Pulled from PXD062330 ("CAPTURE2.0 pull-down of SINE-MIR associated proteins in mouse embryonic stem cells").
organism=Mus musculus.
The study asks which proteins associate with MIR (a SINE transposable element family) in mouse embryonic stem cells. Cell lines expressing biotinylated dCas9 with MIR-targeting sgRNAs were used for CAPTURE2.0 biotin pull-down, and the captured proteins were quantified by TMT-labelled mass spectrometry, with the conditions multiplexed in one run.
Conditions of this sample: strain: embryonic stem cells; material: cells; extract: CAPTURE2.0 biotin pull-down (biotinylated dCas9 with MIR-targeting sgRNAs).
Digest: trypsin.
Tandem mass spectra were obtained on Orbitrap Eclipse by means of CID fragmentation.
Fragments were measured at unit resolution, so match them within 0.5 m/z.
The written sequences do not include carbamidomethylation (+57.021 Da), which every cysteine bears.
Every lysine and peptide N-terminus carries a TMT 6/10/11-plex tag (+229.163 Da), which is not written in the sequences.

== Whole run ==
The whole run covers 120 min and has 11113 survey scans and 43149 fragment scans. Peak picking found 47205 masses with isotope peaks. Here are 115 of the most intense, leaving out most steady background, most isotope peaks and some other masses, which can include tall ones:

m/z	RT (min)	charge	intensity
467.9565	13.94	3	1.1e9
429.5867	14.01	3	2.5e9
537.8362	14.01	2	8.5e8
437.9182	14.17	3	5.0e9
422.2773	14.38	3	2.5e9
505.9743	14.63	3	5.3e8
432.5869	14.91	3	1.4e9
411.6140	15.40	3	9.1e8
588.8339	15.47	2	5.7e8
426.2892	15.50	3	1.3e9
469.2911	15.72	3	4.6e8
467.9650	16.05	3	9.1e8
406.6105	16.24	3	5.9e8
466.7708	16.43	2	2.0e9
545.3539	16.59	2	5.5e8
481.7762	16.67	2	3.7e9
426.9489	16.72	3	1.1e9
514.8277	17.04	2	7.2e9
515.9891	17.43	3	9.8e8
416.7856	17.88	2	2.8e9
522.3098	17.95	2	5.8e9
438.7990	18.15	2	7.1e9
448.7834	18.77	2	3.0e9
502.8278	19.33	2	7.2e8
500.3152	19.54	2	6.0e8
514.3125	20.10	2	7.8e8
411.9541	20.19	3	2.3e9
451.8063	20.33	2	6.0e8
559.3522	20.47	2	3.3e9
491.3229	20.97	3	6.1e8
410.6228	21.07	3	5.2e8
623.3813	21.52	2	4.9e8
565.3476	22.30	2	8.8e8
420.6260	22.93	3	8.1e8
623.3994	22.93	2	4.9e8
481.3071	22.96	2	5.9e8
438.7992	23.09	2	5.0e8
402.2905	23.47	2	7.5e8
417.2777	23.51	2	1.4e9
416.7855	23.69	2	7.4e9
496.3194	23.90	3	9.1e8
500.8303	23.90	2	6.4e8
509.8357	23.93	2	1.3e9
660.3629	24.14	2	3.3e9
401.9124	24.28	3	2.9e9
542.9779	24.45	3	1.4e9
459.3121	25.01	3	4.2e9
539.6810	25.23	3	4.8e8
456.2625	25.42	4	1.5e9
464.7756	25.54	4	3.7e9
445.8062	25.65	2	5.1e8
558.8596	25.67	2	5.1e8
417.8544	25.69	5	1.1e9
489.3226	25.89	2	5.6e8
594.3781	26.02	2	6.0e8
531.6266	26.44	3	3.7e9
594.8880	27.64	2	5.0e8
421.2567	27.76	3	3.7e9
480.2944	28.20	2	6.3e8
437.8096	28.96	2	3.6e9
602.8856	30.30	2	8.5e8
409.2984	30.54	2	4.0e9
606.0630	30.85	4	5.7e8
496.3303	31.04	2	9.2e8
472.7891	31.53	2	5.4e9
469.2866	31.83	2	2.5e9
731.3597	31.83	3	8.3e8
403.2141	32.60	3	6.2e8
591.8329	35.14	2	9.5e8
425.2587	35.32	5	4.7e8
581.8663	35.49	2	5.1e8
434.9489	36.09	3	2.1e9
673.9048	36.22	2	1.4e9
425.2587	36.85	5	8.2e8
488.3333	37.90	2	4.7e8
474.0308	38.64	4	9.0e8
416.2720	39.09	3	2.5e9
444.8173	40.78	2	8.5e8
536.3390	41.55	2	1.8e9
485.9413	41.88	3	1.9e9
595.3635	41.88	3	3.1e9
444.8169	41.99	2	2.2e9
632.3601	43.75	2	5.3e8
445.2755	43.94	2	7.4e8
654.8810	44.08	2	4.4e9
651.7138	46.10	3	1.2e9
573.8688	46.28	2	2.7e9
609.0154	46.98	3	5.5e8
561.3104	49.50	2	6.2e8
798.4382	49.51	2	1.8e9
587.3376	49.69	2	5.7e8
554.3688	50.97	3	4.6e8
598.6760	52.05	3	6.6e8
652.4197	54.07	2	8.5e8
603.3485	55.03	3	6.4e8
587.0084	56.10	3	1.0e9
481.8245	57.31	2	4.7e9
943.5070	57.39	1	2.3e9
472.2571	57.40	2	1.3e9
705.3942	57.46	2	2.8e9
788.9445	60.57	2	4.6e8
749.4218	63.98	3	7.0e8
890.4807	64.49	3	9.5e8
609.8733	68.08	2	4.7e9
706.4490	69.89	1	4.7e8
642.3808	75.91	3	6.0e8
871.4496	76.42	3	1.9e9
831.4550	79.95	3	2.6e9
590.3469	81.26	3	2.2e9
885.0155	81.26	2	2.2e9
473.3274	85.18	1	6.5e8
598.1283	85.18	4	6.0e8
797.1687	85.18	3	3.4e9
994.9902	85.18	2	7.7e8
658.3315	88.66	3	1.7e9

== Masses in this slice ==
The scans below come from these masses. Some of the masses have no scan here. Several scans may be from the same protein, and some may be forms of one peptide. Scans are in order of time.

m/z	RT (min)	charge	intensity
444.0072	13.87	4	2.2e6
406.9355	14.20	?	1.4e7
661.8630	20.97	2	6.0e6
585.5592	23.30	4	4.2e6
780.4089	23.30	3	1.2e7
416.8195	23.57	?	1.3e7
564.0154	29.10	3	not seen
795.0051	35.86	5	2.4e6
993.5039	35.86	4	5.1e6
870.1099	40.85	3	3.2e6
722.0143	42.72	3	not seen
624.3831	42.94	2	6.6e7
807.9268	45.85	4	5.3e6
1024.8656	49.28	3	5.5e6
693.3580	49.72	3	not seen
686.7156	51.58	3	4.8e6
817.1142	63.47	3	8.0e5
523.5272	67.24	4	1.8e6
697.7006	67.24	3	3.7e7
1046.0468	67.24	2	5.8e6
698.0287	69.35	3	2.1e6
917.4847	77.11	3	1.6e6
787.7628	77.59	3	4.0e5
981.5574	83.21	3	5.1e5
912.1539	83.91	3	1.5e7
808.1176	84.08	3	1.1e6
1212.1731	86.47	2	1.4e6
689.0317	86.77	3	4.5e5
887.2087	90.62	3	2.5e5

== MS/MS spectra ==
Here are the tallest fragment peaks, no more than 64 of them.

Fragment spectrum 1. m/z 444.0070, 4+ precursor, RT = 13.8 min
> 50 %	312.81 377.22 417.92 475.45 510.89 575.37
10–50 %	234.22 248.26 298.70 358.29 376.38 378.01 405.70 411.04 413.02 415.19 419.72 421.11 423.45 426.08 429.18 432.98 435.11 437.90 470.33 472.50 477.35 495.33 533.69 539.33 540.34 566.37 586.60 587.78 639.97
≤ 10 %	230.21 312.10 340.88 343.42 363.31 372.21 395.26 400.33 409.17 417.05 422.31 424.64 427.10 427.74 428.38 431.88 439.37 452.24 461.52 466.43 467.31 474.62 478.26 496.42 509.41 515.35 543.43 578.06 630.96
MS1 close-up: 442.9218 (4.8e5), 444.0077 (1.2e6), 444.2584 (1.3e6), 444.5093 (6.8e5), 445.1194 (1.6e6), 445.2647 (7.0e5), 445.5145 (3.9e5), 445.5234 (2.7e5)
ID: QHEEAN[+0.9840]KTK
Posterior probability: 98%
Interpreted peaks:
510.89,y5^2+
575.37,y6^2+
417.92,y3^2+
475.45,y4^2+
377.22,b4^2+
312.81,b3^2+
495.33,b2
413.02,b5^2+
432.98,b7^3+
470.33,b6^2+
639.97,y7^2+ or b7-H2O^2+
248.26,b2^2+
376.38,y1
477.35,y2
358.29,b1
496.42,b2 isotope

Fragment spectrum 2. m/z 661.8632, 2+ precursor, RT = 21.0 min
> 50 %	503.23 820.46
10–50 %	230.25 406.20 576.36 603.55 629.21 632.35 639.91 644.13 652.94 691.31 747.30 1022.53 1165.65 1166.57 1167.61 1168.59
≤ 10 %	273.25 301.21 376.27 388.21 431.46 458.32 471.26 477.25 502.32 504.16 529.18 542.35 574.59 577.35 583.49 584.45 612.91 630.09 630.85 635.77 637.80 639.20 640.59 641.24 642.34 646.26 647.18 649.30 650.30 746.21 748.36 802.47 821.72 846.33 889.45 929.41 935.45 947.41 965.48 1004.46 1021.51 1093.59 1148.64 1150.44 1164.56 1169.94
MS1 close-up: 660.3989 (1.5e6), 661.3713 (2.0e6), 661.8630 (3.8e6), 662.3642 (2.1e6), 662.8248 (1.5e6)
ID: ASN[+0.9840]EDVTK
Posterior probability: 99%
Interpreted peaks:
503.23,b3
820.46,y5
576.36,y3
747.30,b5
652.94,p-H2O^2+
632.35,b4
1022.53,y7
691.31,y4
577.35,y3 isotope
477.25,y2
376.27,y1
301.21,b1
935.45,y6
504.16,b3 isotope
802.47,y5-H2O
947.41,b7
388.21,b2
846.33,b6
748.36,b5 isotope
1004.46,y7-H2O
273.25,a1
929.41,b7-H2O

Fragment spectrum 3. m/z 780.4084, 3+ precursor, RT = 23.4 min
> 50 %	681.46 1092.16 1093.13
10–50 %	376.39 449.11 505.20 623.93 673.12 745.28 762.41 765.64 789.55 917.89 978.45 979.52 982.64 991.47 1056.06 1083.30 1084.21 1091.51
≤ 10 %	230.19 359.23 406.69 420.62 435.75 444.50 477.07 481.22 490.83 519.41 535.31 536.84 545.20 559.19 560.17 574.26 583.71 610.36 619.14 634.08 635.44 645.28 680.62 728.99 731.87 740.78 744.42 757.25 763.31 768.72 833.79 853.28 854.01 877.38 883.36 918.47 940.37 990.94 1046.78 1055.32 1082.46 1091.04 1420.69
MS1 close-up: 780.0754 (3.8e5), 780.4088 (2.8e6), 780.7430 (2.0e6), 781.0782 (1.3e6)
ID: ETNVSKEDTDQEEK
Posterior probability: 99%
Interpreted peaks:
681.46,b8^2+
1093.13,y7
762.41,y4
978.45,y6
982.64,b13^2+
505.20,y2
979.52,y6 isotope
789.55,b10^2+
917.89,b12^2+
991.47,y13^2+
623.93,b7^2+
745.28,y4-NH3
376.39,y1
673.12,b4 or b8-NH3^2+
744.42,y4-H2O
763.31,y4 isotope
559.19,b6^2+
853.28,b11^2+
574.26,b3
833.79,y10^2+
731.87,b9^2+
645.28,a4
883.36,y11^2+
877.38,y5
940.37,y12^2+

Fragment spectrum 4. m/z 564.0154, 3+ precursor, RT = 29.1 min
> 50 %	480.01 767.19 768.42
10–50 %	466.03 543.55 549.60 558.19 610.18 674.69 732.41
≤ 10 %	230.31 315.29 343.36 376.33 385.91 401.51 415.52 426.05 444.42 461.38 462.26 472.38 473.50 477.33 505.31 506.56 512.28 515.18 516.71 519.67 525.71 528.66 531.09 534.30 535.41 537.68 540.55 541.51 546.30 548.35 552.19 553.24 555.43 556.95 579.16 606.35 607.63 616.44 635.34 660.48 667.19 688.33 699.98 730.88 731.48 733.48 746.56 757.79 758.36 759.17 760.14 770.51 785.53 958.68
ID: LEKEPTGTK
Posterior probability: 99%
Interpreted peaks:
480.01,b4^2+
732.41,y5
558.19,p-H2O^3+
674.69,y8^2+
610.18,y7^2+
733.48,y5 isotope
534.30,y3
376.33,y1
472.38,b2
343.36,b1
535.41,y3 isotope
635.34,y4
958.68,b4

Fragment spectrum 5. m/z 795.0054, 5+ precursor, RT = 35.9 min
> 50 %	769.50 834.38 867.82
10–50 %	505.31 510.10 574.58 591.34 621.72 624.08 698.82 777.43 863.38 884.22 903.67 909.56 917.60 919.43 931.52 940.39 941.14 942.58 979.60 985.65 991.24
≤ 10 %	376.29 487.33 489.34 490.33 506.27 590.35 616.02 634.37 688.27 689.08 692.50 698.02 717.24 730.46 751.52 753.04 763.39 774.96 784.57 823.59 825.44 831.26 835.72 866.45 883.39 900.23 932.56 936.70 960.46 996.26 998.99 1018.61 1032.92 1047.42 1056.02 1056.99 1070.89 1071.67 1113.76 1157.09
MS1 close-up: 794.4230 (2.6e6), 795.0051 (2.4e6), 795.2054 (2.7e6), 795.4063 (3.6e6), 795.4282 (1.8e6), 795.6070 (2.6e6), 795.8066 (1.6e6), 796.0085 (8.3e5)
Compared with scan 3, the neutral mass is about 1631.79 Da heavier. Recurring here: that scan's y1, y2 and y13^2+.
ID: QSNASSDVEVEEKETNVSKEDTDQEEK
Posterior probability: 99%
Interpreted peaks:
834.38,y10^2+
505.31,y2
931.52,b13^2+
919.43,b7
991.24,y13^2+
866.45,y16^3+
376.29,y1
1018.61,b8
1056.02,y14^2+
960.46,y6-H2O or b20^3+
996.26,b14^2+
634.37,y3
506.27,y2 isotope
487.33,y2-H2O
717.24,b5

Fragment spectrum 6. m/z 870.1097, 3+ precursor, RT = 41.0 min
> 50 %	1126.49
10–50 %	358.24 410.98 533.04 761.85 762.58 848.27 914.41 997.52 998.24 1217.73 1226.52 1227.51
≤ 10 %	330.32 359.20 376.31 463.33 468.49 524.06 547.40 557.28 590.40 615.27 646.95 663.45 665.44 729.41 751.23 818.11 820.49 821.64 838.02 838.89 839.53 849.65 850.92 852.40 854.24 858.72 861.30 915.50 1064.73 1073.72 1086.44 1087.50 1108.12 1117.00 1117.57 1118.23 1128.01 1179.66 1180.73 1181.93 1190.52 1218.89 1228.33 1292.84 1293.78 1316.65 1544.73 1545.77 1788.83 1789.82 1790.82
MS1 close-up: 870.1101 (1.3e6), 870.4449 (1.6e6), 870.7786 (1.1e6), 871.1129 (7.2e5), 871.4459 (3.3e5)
ID: QPCPSDGDMVIDEDKSK
Posterior probability: 99%
Interpreted peaks:
1126.49,y16^2+
848.27,y11^2+
533.04,y5^2+
410.98,y3^2+
358.24,b1
761.85,y9^2+
997.52,y14^2+
914.41,b6
1086.44,b8
1544.73,b12
820.49,y3
1788.83,b14
1545.77,b12 isotope
1087.50,b8 isotope
1789.82,b14 isotope
1179.66,y6
915.50,b6 isotope
1292.84,y7
615.27,b3
330.32,a1
1064.73,y5
646.95,y7^2+
1073.72,b15^2+
590.40,y6^2+
468.49,y4^2+
1180.73,y6 isotope
821.64,y3 isotope
463.33,y2
1293.78,y7 isotope
359.20,b1 isotope
376.31,y1
1316.65,b10

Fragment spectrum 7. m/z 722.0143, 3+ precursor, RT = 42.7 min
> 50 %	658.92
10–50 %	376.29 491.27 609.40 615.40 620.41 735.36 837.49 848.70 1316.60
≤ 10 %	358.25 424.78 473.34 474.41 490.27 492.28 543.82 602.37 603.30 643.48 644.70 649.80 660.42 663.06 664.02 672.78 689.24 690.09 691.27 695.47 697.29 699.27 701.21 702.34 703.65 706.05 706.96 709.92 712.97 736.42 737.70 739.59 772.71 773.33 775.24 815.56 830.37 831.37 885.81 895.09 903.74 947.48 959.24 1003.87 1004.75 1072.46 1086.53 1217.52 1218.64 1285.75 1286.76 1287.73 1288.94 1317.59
Relative to scan 6, this peptide measures about 444.29 Da lighter. The peaks in common include that scan's b1, b3, b8, b10 and y1. Shifted by that mass, divided by the ion's charge: that scan's y5 to 620.41 (y3 here), y6 to 735.36 (y4 here), y7 to 848.70 (y5 here), y7^2+ to 424.78 (y5^2+ here).
ID: QPCPSDGDMVIDEDK
Posterior probability: 99%
Interpreted peaks:
658.92,b10^2+
848.70,y5
735.36,y4
609.40,b9^2+
491.27,y2
837.49,b13^2+
376.29,y1
615.40,b3
620.41,y3
1316.60,b10
895.09,b14^2+ or y14-H2O^2+
358.25,b1
1217.52,b9
736.42,y4 isotope
1086.53,b8
543.82,b8^2+
1317.59,b10 isotope
649.80,b10-H2O^2+
424.78,y5^2+
830.37,y5-H2O
602.37,y3-H2O
473.34,y2-H2O
492.28,y2 isotope
947.48,y6
1218.64,b9 isotope
603.30,y3-H2O isotope
831.37,y5-H2O isotope

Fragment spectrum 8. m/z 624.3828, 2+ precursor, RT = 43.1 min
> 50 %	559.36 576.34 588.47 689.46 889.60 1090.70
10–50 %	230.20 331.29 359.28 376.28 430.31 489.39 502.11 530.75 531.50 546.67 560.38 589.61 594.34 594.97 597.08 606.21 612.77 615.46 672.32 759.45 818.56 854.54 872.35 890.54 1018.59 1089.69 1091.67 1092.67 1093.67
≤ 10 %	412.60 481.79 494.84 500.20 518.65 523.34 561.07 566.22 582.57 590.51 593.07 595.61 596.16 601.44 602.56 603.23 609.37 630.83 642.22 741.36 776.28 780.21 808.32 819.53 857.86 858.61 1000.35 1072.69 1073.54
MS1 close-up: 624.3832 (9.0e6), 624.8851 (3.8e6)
ID: EAEISLK
Posterior probability: 99%
Interpreted peaks:
559.36,b3
889.60,y6
576.34,y3
689.46,y4
615.46,p-H2O^2+
376.28,y1
672.32,b4
759.45,b5
818.56,y5
359.28,b1
489.39,y2
430.31,b2
854.54,b6-H2O
560.38,b3 isotope
331.29,a1
890.54,y6 isotope
741.36,b5-H2O
819.53,y5 isotope

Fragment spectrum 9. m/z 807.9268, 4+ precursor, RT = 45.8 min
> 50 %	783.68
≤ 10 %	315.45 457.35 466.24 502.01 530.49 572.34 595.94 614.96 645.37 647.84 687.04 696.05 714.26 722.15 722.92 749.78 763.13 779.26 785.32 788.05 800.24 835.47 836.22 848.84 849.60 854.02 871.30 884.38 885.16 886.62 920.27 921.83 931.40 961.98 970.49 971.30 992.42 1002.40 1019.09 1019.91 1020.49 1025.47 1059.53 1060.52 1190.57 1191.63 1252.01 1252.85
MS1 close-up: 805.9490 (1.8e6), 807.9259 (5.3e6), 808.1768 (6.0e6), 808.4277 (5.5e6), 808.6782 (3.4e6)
ID: QVDTEEAGMVTAATASNVKAS[+79.9663]PKR
Posterior probability: 75%
Other possibilities: QVDTEEAGMVTAATAS[+79.9663]NVKASPKR 15%
Interpreted peaks, assuming the first:
783.68,p-H3PO4^4+
921.83,y14-H3PO4^2+
971.30,y15-H3PO4^2+
1059.53,b8
970.49,y14^2+
785.32,b5-NH3
920.27,y13^2+
871.30,y13-H3PO4^2+
1252.01,b21-H3PO4^2+
749.78,y10-H3PO4^2+
763.13,y9^2+
1060.52,b8 isotope
835.47,y12-H3PO4^2+
884.38,y12^2+
1190.57,b9
1191.63,b9 isotope

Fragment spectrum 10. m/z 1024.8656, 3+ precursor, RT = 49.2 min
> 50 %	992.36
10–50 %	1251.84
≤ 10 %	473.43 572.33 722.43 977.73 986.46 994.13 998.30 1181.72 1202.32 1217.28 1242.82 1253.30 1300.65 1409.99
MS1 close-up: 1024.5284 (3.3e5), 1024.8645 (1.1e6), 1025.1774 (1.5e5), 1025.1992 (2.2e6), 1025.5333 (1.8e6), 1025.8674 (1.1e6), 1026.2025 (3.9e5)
ID: QVDTEEAGMVTAATASNVKAS[+79.9663]PK
Posterior probability: 50%
Interpreted peaks:
992.36,p-H3PO4^3+
473.43,y2
994.13,b18-H2O^2+
1181.72,b19^2+
1217.28,b20^2+
1202.32,y20-H3PO4^2+
572.33,b3

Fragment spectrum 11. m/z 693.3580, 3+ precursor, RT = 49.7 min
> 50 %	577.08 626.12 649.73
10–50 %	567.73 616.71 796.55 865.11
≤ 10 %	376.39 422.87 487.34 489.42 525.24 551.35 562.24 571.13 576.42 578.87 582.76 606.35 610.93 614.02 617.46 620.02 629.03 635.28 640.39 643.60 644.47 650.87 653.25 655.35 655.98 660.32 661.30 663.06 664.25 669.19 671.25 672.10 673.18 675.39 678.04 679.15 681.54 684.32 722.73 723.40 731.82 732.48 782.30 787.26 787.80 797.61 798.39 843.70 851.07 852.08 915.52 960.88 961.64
ID: KQEEQMETEHFAL
Posterior probability: 95%
Interpreted peaks:
649.73,b12^3+
577.08,b10^3+
626.12,b11^3+
796.55,b9^2+
865.11,b10^2+
616.71,b6^2+
681.54,b7^2+
731.82,b8^2+

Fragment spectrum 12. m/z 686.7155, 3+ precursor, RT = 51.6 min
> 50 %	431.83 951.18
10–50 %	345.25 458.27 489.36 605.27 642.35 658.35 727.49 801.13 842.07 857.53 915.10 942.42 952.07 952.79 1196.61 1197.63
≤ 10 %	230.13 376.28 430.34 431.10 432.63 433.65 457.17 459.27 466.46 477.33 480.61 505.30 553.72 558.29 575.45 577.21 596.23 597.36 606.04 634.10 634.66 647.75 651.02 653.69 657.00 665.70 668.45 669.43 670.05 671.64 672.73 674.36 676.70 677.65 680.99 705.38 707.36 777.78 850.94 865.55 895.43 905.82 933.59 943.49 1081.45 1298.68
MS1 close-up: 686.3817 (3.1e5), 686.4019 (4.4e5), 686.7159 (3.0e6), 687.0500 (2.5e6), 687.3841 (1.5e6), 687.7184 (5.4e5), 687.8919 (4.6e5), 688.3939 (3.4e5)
ID: DIFPYSEN[+0.9840]KEK
Posterior probability: 99%
Interpreted peaks:
431.83,y3^2+
727.49,y8^2+
1196.61,b8
801.13,y9^2+
605.27,b3
489.36,y4^2+
857.53,y10^2+
1197.63,b8 isotope
842.07,b10^2+
345.25,b1
458.27,b2
376.28,y1
597.36,y6^2+
505.30,y2
1081.45,b7
865.55,b5
430.34,a2
459.27,b2 isotope

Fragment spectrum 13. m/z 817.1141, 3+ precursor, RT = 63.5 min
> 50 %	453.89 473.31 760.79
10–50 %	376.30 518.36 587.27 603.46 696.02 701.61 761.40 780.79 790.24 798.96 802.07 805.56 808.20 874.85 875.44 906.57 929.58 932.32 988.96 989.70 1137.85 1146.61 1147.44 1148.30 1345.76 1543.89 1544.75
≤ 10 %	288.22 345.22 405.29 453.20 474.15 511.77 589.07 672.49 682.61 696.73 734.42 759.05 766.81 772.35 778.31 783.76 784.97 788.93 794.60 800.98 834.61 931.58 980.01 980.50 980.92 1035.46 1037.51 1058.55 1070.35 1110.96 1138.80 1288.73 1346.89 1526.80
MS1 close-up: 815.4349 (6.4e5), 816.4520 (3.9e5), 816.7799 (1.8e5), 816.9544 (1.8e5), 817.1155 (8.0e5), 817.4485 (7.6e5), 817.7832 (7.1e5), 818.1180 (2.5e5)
ID: KGFN[+0.9840]EGLWEIDNNPK
Posterior probability: 98%
Interpreted peaks:
453.89,b4^2+
760.79,b9^2+
473.31,y2
988.96,b13^2+
701.61,y4
874.85,b11^2+
603.46,b7^2+
1543.89,y11
587.27,y3 or b1
932.32,y14^2+ or b12^2+
929.58,y6
376.30,y1
518.36,b5^2+
906.57,b4
1544.75,y11 isotope
696.73,b8^2+
980.01,b13-H2O^2+
474.15,y2 isotope
1037.51,b14^2+
1526.80,y11-NH3
1058.55,y7
772.35,y11^2+
1035.46,b5

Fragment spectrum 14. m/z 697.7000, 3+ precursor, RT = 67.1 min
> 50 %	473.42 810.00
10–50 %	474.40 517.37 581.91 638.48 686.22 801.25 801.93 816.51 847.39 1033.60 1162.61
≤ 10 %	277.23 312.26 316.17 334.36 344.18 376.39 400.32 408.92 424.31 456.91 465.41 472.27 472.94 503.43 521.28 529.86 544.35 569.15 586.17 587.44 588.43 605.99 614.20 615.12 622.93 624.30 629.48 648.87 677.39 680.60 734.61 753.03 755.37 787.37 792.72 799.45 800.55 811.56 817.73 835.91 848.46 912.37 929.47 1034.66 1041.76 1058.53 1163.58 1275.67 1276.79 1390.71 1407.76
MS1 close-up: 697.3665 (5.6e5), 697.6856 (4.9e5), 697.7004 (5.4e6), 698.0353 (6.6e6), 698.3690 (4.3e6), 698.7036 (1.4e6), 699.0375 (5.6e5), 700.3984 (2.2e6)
Compared with scan 13, the neutral mass is about 358.24 Da lighter. Shared peaks include scan 13's y1, y2, y6 and y7. Shifted by that mass, divided by the ion's charge: that scan's b5 to 677.39 (b4 here), b8^2+ to 517.37 (b7^2+ here), b9^2+ to 581.91 (b8^2+ here), b13^2+ to 810.00 (b12^2+ here).
ID: GFNEGLWEIDNNPK
Posterior probability: 99%
Interpreted peaks:
810.00,b12^2+
473.42,y2
801.25,b12-H2O^2+
581.91,b8^2+
847.39,b6
638.48,b9^2+
1162.61,b8
517.37,b7^2+
816.51,y5
474.40,y2 isotope
1033.60,b7
587.44,y3
622.93,y8^2+
848.46,b6 isotope
799.45,y5-NH3
1275.67,b9
465.41,y6^2+
753.03,b11^2+
376.39,y1
1034.66,b7 isotope
1163.58,b8 isotope
677.39,b4
929.47,y6
1390.71,b10
529.86,y7^2+
800.55,y5-NH3 isotope
1276.79,b9 isotope
588.43,y3 isotope
1058.53,y7

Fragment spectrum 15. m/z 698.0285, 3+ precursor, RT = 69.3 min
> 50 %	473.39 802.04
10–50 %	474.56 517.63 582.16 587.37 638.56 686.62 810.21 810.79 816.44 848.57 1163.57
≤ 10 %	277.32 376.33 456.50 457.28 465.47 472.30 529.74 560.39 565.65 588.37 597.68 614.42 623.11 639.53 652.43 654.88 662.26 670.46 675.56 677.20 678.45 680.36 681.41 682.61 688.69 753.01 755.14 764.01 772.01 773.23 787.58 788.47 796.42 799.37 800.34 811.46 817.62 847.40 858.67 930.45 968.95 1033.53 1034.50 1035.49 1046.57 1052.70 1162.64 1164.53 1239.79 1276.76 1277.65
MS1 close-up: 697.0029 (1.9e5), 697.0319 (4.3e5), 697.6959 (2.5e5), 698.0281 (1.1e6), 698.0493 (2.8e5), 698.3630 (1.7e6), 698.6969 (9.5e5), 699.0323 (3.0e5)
Against scan 14, this peptide measures about 0.99 Da heavier. The peaks in common include that scan's b7^2+, b8^2+, b12^2+, y1, y2, y3, y5 and y8^2+.
ID: GFN[+0.9840]EGLWEIDNNPK
Posterior probability: 90%
Interpreted peaks:
473.39,y2
810.21,b12^2+
848.57,b6
582.16,b8^2+
1163.57,b8
517.63,b7^2+
587.37,y3
474.56,y2 isotope
816.44,y5
1034.50,b7
376.33,y1
1276.76,b9
623.11,y8^2+
1164.53,b8 isotope
678.45,b4
817.62,y5 isotope
588.37,y3 isotope
1035.49,b7 isotope
1277.65,b9 isotope

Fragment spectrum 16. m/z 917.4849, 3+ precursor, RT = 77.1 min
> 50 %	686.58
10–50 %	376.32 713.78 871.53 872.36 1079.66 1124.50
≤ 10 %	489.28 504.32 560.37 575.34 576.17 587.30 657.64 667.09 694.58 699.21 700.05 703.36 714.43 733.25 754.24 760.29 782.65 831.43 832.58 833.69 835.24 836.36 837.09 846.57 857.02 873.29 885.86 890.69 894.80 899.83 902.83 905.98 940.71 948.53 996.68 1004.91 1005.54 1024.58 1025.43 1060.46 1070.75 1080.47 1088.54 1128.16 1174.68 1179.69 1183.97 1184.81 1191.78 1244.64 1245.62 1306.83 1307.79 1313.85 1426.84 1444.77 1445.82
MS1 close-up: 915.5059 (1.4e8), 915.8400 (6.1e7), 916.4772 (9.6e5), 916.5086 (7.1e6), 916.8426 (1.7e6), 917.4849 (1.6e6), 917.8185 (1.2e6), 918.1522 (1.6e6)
ID: CIEALDELASLQVTM[+15.9949]QQAQK
Posterior probability: 99%
Interpreted peaks:
1124.50,y18^2+ or b18^2+
376.32,y1
713.78,b11-H2O^2+
1079.66,y7
703.36,b4 or y4
575.34,y3
504.32,y2
1024.58,y16^2+ or b16^2+
1306.83,y9
1244.64,b9
1444.77,b11
1245.62,b9 isotope
1088.54,b17^2+
831.43,y5
1080.47,y7 isotope
1445.82,b11 isotope
1307.79,y9 isotope
1060.46,b7
576.17,y3 isotope

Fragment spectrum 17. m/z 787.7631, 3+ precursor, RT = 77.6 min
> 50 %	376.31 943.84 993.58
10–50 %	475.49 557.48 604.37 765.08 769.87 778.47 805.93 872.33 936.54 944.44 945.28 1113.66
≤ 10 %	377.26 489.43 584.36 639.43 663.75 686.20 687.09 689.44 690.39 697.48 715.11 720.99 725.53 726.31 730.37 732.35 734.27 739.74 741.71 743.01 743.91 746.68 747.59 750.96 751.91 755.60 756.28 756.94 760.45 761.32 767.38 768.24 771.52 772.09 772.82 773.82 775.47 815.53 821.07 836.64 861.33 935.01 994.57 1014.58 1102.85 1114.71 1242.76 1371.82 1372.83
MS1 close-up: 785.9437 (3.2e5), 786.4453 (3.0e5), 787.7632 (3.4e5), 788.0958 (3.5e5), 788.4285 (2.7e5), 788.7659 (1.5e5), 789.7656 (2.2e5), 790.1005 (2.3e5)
ID: IQILTSEVEEEEQEVK
Posterior probability: 99%
Interpreted peaks:
993.58,b15^2+
943.84,b14^2+
376.31,y1
475.49,y2
604.37,y3
1113.66,b8
557.48,b8^2+
1014.58,b7
686.20,b10^2+
815.53,b12^2+
750.96,b11^2+
377.26,y1 isotope
1242.76,b9
1114.71,b8 isotope
584.36,b3
697.48,b4
935.01,b14-H2O^2+
1371.82,b10
861.33,y5
732.35,y4
1372.83,b10 isotope

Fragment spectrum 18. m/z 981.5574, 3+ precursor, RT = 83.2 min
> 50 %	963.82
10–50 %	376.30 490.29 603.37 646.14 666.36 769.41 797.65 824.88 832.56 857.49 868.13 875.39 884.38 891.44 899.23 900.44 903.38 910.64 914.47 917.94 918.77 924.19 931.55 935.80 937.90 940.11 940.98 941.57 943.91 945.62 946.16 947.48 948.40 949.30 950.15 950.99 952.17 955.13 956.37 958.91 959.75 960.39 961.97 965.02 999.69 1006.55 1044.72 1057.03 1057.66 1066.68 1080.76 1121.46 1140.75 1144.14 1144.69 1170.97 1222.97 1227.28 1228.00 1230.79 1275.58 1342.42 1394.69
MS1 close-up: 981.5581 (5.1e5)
ID: FKNM[+15.9949]FLVGEGDSVITQVLNK
Posterior probability: 90%
Interpreted peaks:
950.15,b13^2+
1170.97,b17^2+
1044.72,y7
931.55,y6
603.37,y3
1057.03,b15^2+
376.30,y1
1121.46,b16^2+
1227.28,b18^2+
1006.55,b14^2+
1230.79,y9
490.29,y2

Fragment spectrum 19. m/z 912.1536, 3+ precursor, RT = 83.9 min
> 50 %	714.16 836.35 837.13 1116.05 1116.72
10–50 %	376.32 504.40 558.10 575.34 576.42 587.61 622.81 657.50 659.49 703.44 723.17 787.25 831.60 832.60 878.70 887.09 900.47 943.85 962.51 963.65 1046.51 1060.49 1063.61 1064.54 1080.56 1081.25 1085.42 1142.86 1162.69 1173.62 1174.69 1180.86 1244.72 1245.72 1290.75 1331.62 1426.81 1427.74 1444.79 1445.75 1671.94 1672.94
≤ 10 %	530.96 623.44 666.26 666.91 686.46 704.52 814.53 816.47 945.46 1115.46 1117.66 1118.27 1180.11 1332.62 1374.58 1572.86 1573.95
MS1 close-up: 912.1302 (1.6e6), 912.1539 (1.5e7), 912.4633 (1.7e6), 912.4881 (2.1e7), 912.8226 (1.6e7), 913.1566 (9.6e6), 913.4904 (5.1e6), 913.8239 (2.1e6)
Compared with scan 16, the neutral mass is about 15.99 Da lighter. The peaks in common include scan 16's b7, b9, b11, y1, y2, y3 and y5. Shifted by that mass, divided by the ion's charge: that scan's b17^2+ to 1080.56, y7 to 1063.61, y9 to 1290.75.
ID: CIEALDELASLQVTMQQAQK
Posterior probability: 99%
Interpreted peaks:
1116.72,y18^2+
714.16,b11-H2O^2+
1116.05,b18^2+
836.35,b13^2+
831.60,y5
575.34,y3
703.44,y4 or b4
1063.61,y7
657.50,b10-H2O^2+
504.40,y2
887.09,b14^2+
376.32,y1
1244.72,b9
1245.72,b9 isotope
1080.56,b17^2+
1444.79,b11
962.51,y6
1173.62,b8
1162.69,y8
1427.74,b11-H2O isotope
723.17,b11^2+
1064.54,y7 isotope
1671.94,b13
1426.81,b11-H2O
622.81,b9^2+
787.25,b12^2+
1445.75,b11 isotope
832.60,y5 isotope
1290.75,y9
963.65,y6 isotope
576.42,y3 isotope
1331.62,b10
1060.49,b7
1046.51,y7-NH3
1174.69,b8 isotope
1672.94,b13 isotope
814.53,y5-NH3
1572.86,b12
1180.11,b19^2+
1332.62,b10 isotope
1573.95,b12 isotope
666.26,b10^2+
816.47,b5
945.46,y6-NH3
686.46,y4-NH3
530.96,b7^2+

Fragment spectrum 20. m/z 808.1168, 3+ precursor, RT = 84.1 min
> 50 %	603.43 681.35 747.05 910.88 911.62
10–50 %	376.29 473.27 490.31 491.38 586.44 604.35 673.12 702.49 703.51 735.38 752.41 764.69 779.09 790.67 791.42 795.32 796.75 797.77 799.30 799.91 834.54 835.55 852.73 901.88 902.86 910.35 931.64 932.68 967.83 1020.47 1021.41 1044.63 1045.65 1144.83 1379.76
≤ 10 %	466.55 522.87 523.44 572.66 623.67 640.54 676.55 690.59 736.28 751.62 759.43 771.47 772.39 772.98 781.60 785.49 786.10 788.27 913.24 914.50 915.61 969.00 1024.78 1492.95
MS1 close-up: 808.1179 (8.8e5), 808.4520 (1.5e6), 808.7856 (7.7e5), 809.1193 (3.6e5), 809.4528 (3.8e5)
Compared with scan 18, this peptide measures about 520.32 Da lighter. Shared peaks include that scan's y1, y2, y3, y6 and y7. Moved by the same mass, divided by the ion's charge: scan 18's b15^2+ to 796.75 (b13^2+ here), b17^2+ to 910.88 (b15^2+ here).
ID: NMFLVGEGDSVITQVLNK
Posterior probability: 99%
Interpreted peaks:
910.88,b15^2+
603.43,y3
490.31,y2
796.75,b13^2+
834.54,b5
931.64,y6
702.49,y4
835.55,b5 isotope
932.68,y6 isotope
376.29,y1
1044.63,y7
1020.47,b7
473.27,y2-NH3
586.44,y3-NH3
703.51,y4 isotope
1021.41,b7 isotope
735.38,b4
795.32,y13^2+
466.55,y6^2+
572.66,y8^2+
522.87,y7^2+
640.54,b10^2+
914.50,y6-NH3
736.28,b4 isotope
786.10,y13-H2O^2+

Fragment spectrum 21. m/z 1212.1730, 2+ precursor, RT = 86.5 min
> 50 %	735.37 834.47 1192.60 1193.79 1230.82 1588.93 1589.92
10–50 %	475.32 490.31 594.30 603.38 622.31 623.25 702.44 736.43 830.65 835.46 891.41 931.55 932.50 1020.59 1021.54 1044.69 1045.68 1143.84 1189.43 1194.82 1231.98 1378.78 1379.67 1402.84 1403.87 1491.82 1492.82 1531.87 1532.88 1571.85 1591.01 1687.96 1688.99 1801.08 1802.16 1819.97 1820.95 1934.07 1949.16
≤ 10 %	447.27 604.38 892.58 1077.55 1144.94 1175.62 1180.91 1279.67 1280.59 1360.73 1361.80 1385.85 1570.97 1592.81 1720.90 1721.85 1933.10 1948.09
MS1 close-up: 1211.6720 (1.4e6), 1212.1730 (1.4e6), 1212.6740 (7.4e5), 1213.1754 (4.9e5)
ID: NMFLVGEGDSVITQVLNK with an M+1 precursor
Posterior probability: 99%
Interpreted peaks:
1588.93,y13
834.47,b5
1589.92,y13 isotope
735.37,b4
1192.60,b9
1230.82,y9
1402.84,y11
1020.59,b7
622.31,b3
1403.87,y11 isotope
835.46,b5 isotope
1687.96,y14
931.55,y6
1491.82,b12
1688.99,y14 isotope
1231.98,y9 isotope
1044.69,y7
603.38,y3
1492.82,b12 isotope
736.43,b4 isotope
1021.54,b7 isotope
1801.08,y15
1378.78,b11
475.32,b2
1820.95,b15 isotope
932.50,y6 isotope
1819.97,b15
1379.67,b11 isotope
1045.68,y7 isotope
490.31,y2
891.41,b6
830.65,y5
702.44,y4
623.25,b3 isotope
1571.85,y13-NH3
1143.84,y8
1949.16,y16 isotope
1934.07,b16 isotope
1532.88,y12 isotope
594.30,a3
1531.87,y12
1933.10,b16
1279.67,b10
1360.73,b11-H2O
1361.80,b11-H2O isotope
1721.85,b14 isotope
1592.81,b13
1948.09,y16
1720.90,b14
1175.62,b9-NH3
1144.94,y8 isotope
892.58,b6 isotope
1077.55,b8
1280.59,b10 isotope
1570.97,y13-H2O
1385.85,y11-NH3
447.27,a2

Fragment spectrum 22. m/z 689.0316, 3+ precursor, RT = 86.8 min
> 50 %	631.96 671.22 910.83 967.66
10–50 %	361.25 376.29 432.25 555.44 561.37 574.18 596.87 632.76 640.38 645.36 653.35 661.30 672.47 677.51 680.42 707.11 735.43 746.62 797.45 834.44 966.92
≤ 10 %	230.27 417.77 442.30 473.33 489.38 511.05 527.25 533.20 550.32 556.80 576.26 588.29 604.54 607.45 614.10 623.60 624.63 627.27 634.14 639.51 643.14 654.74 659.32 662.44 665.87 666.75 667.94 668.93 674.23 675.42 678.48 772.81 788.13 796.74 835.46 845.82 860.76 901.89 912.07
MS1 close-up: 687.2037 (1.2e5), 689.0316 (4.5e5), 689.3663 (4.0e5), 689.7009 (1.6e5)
Compared with scan 20, this peptide measures about 357.26 Da lighter. Recurring here: scan 20's b4, b5, b10^2+, b13^2+ and b15^2+. Moved by the same mass: that scan's y6 to 574.18 (y5 here).
ID: NMFLVGEGDSVITQVLN
Posterior probability: 90%
Interpreted peaks:
910.83,b15^2+
966.92,b16^2+
746.62,b12^2+
834.44,b5
640.38,b10^2+
574.18,y5
596.87,b9^2+
735.43,b4
835.46,b5 isotope
796.74,b13^2+
473.33,y4

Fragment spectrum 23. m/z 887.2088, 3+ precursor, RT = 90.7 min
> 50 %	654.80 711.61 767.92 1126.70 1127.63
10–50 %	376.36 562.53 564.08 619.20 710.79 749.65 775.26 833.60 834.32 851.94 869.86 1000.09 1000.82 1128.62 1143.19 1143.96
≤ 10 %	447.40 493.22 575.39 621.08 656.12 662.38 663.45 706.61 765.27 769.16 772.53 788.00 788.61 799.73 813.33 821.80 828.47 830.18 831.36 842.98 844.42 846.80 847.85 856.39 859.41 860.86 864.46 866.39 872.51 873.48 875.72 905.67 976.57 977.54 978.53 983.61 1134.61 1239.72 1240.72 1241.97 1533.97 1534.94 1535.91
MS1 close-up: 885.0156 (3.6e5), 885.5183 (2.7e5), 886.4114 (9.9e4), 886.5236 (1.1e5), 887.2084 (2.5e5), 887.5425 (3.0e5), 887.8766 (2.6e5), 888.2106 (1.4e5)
ID: APILQEEILALIPNQNALLK
Posterior probability: 90%
Interpreted peaks:
654.80,b10^2+
767.92,b12^2+
1126.70,y8
710.79,b11^2+
564.08,y8^2+
376.36,y1
562.53,b8^2+
1239.72,y9
1533.97,b12
1240.72,y9 isotope

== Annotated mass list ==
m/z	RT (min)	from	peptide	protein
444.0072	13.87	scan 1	QHEEAN[+0.9840]KTK	Psip1
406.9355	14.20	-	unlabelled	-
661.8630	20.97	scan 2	ASN[+0.9840]EDVTK	Psip1
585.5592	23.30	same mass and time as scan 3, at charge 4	ETNVSKEDTDQEEK	Psip1
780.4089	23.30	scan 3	ETNVSKEDTDQEEK	Psip1
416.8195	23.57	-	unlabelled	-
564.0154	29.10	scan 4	LEKEPTGTK	Psip1
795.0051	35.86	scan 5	QSNASSDVEVEEKETNVSKEDTDQEEK	Psip1
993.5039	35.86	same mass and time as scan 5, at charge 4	QSNASSDVEVEEKETNVSKEDTDQEEK	Psip1
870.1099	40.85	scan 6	QPCPSDGDMVIDEDKSK	Psip1
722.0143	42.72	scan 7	QPCPSDGDMVIDEDK	Psip1
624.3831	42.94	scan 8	EAEISLK	Psip1
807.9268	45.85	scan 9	QVDTEEAGMVTAATASNVKAS[+79.9663]PKR (site uncertain)	Psip1
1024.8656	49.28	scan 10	QVDTEEAGMVTAATASNVKAS[+79.9663]PK (only a guess)	Psip1, if the peptide is right
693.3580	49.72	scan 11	KQEEQMETEHFAL	a variant or close relative of Psip1
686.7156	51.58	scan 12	DIFPYSEN[+0.9840]KEK	Psip1
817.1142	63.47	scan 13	KGFN[+0.9840]EGLWEIDNNPK	Psip1
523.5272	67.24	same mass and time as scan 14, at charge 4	GFNEGLWEIDNNPK	Psip1
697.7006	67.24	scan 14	GFNEGLWEIDNNPK	Psip1
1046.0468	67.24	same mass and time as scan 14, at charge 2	GFNEGLWEIDNNPK	Psip1
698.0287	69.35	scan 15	GFN[+0.9840]EGLWEIDNNPK	Psip1
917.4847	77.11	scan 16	CIEALDELASLQVTM[+15.9949]QQAQK	Psip1
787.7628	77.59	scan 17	IQILTSEVEEEEQEVK	Cenpq
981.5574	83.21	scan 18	FKNM[+15.9949]FLVGEGDSVITQVLNK	Psip1
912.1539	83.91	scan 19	CIEALDELASLQVTMQQAQK	Psip1
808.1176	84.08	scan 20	NMFLVGEGDSVITQVLNK	Psip1
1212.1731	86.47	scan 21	NMFLVGEGDSVITQVLNK with an M+1 precursor	Psip1
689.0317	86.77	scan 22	NMFLVGEGDSVITQVLN	Psip1
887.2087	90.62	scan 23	APILQEEILALIPNQNALLK	Cenpq

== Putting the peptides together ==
- Scans 1, 2, 3, 4, 5, 6, 7, 8, 9, 11, 12, 13, 14, 15, 16, 18, 19, 20, 21 and 22: 17 peptides of PC4 and SFRS1-interacting protein (Psip1, Q99JF8) or of its close relatives. Scan 10 may belong here too.
- Scans 17 and 23: 2 peptides of Centromere protein Q (Cenpq, Q9CPQ5). These scans cover residues 183-198 and 221-240 of its 267 residues.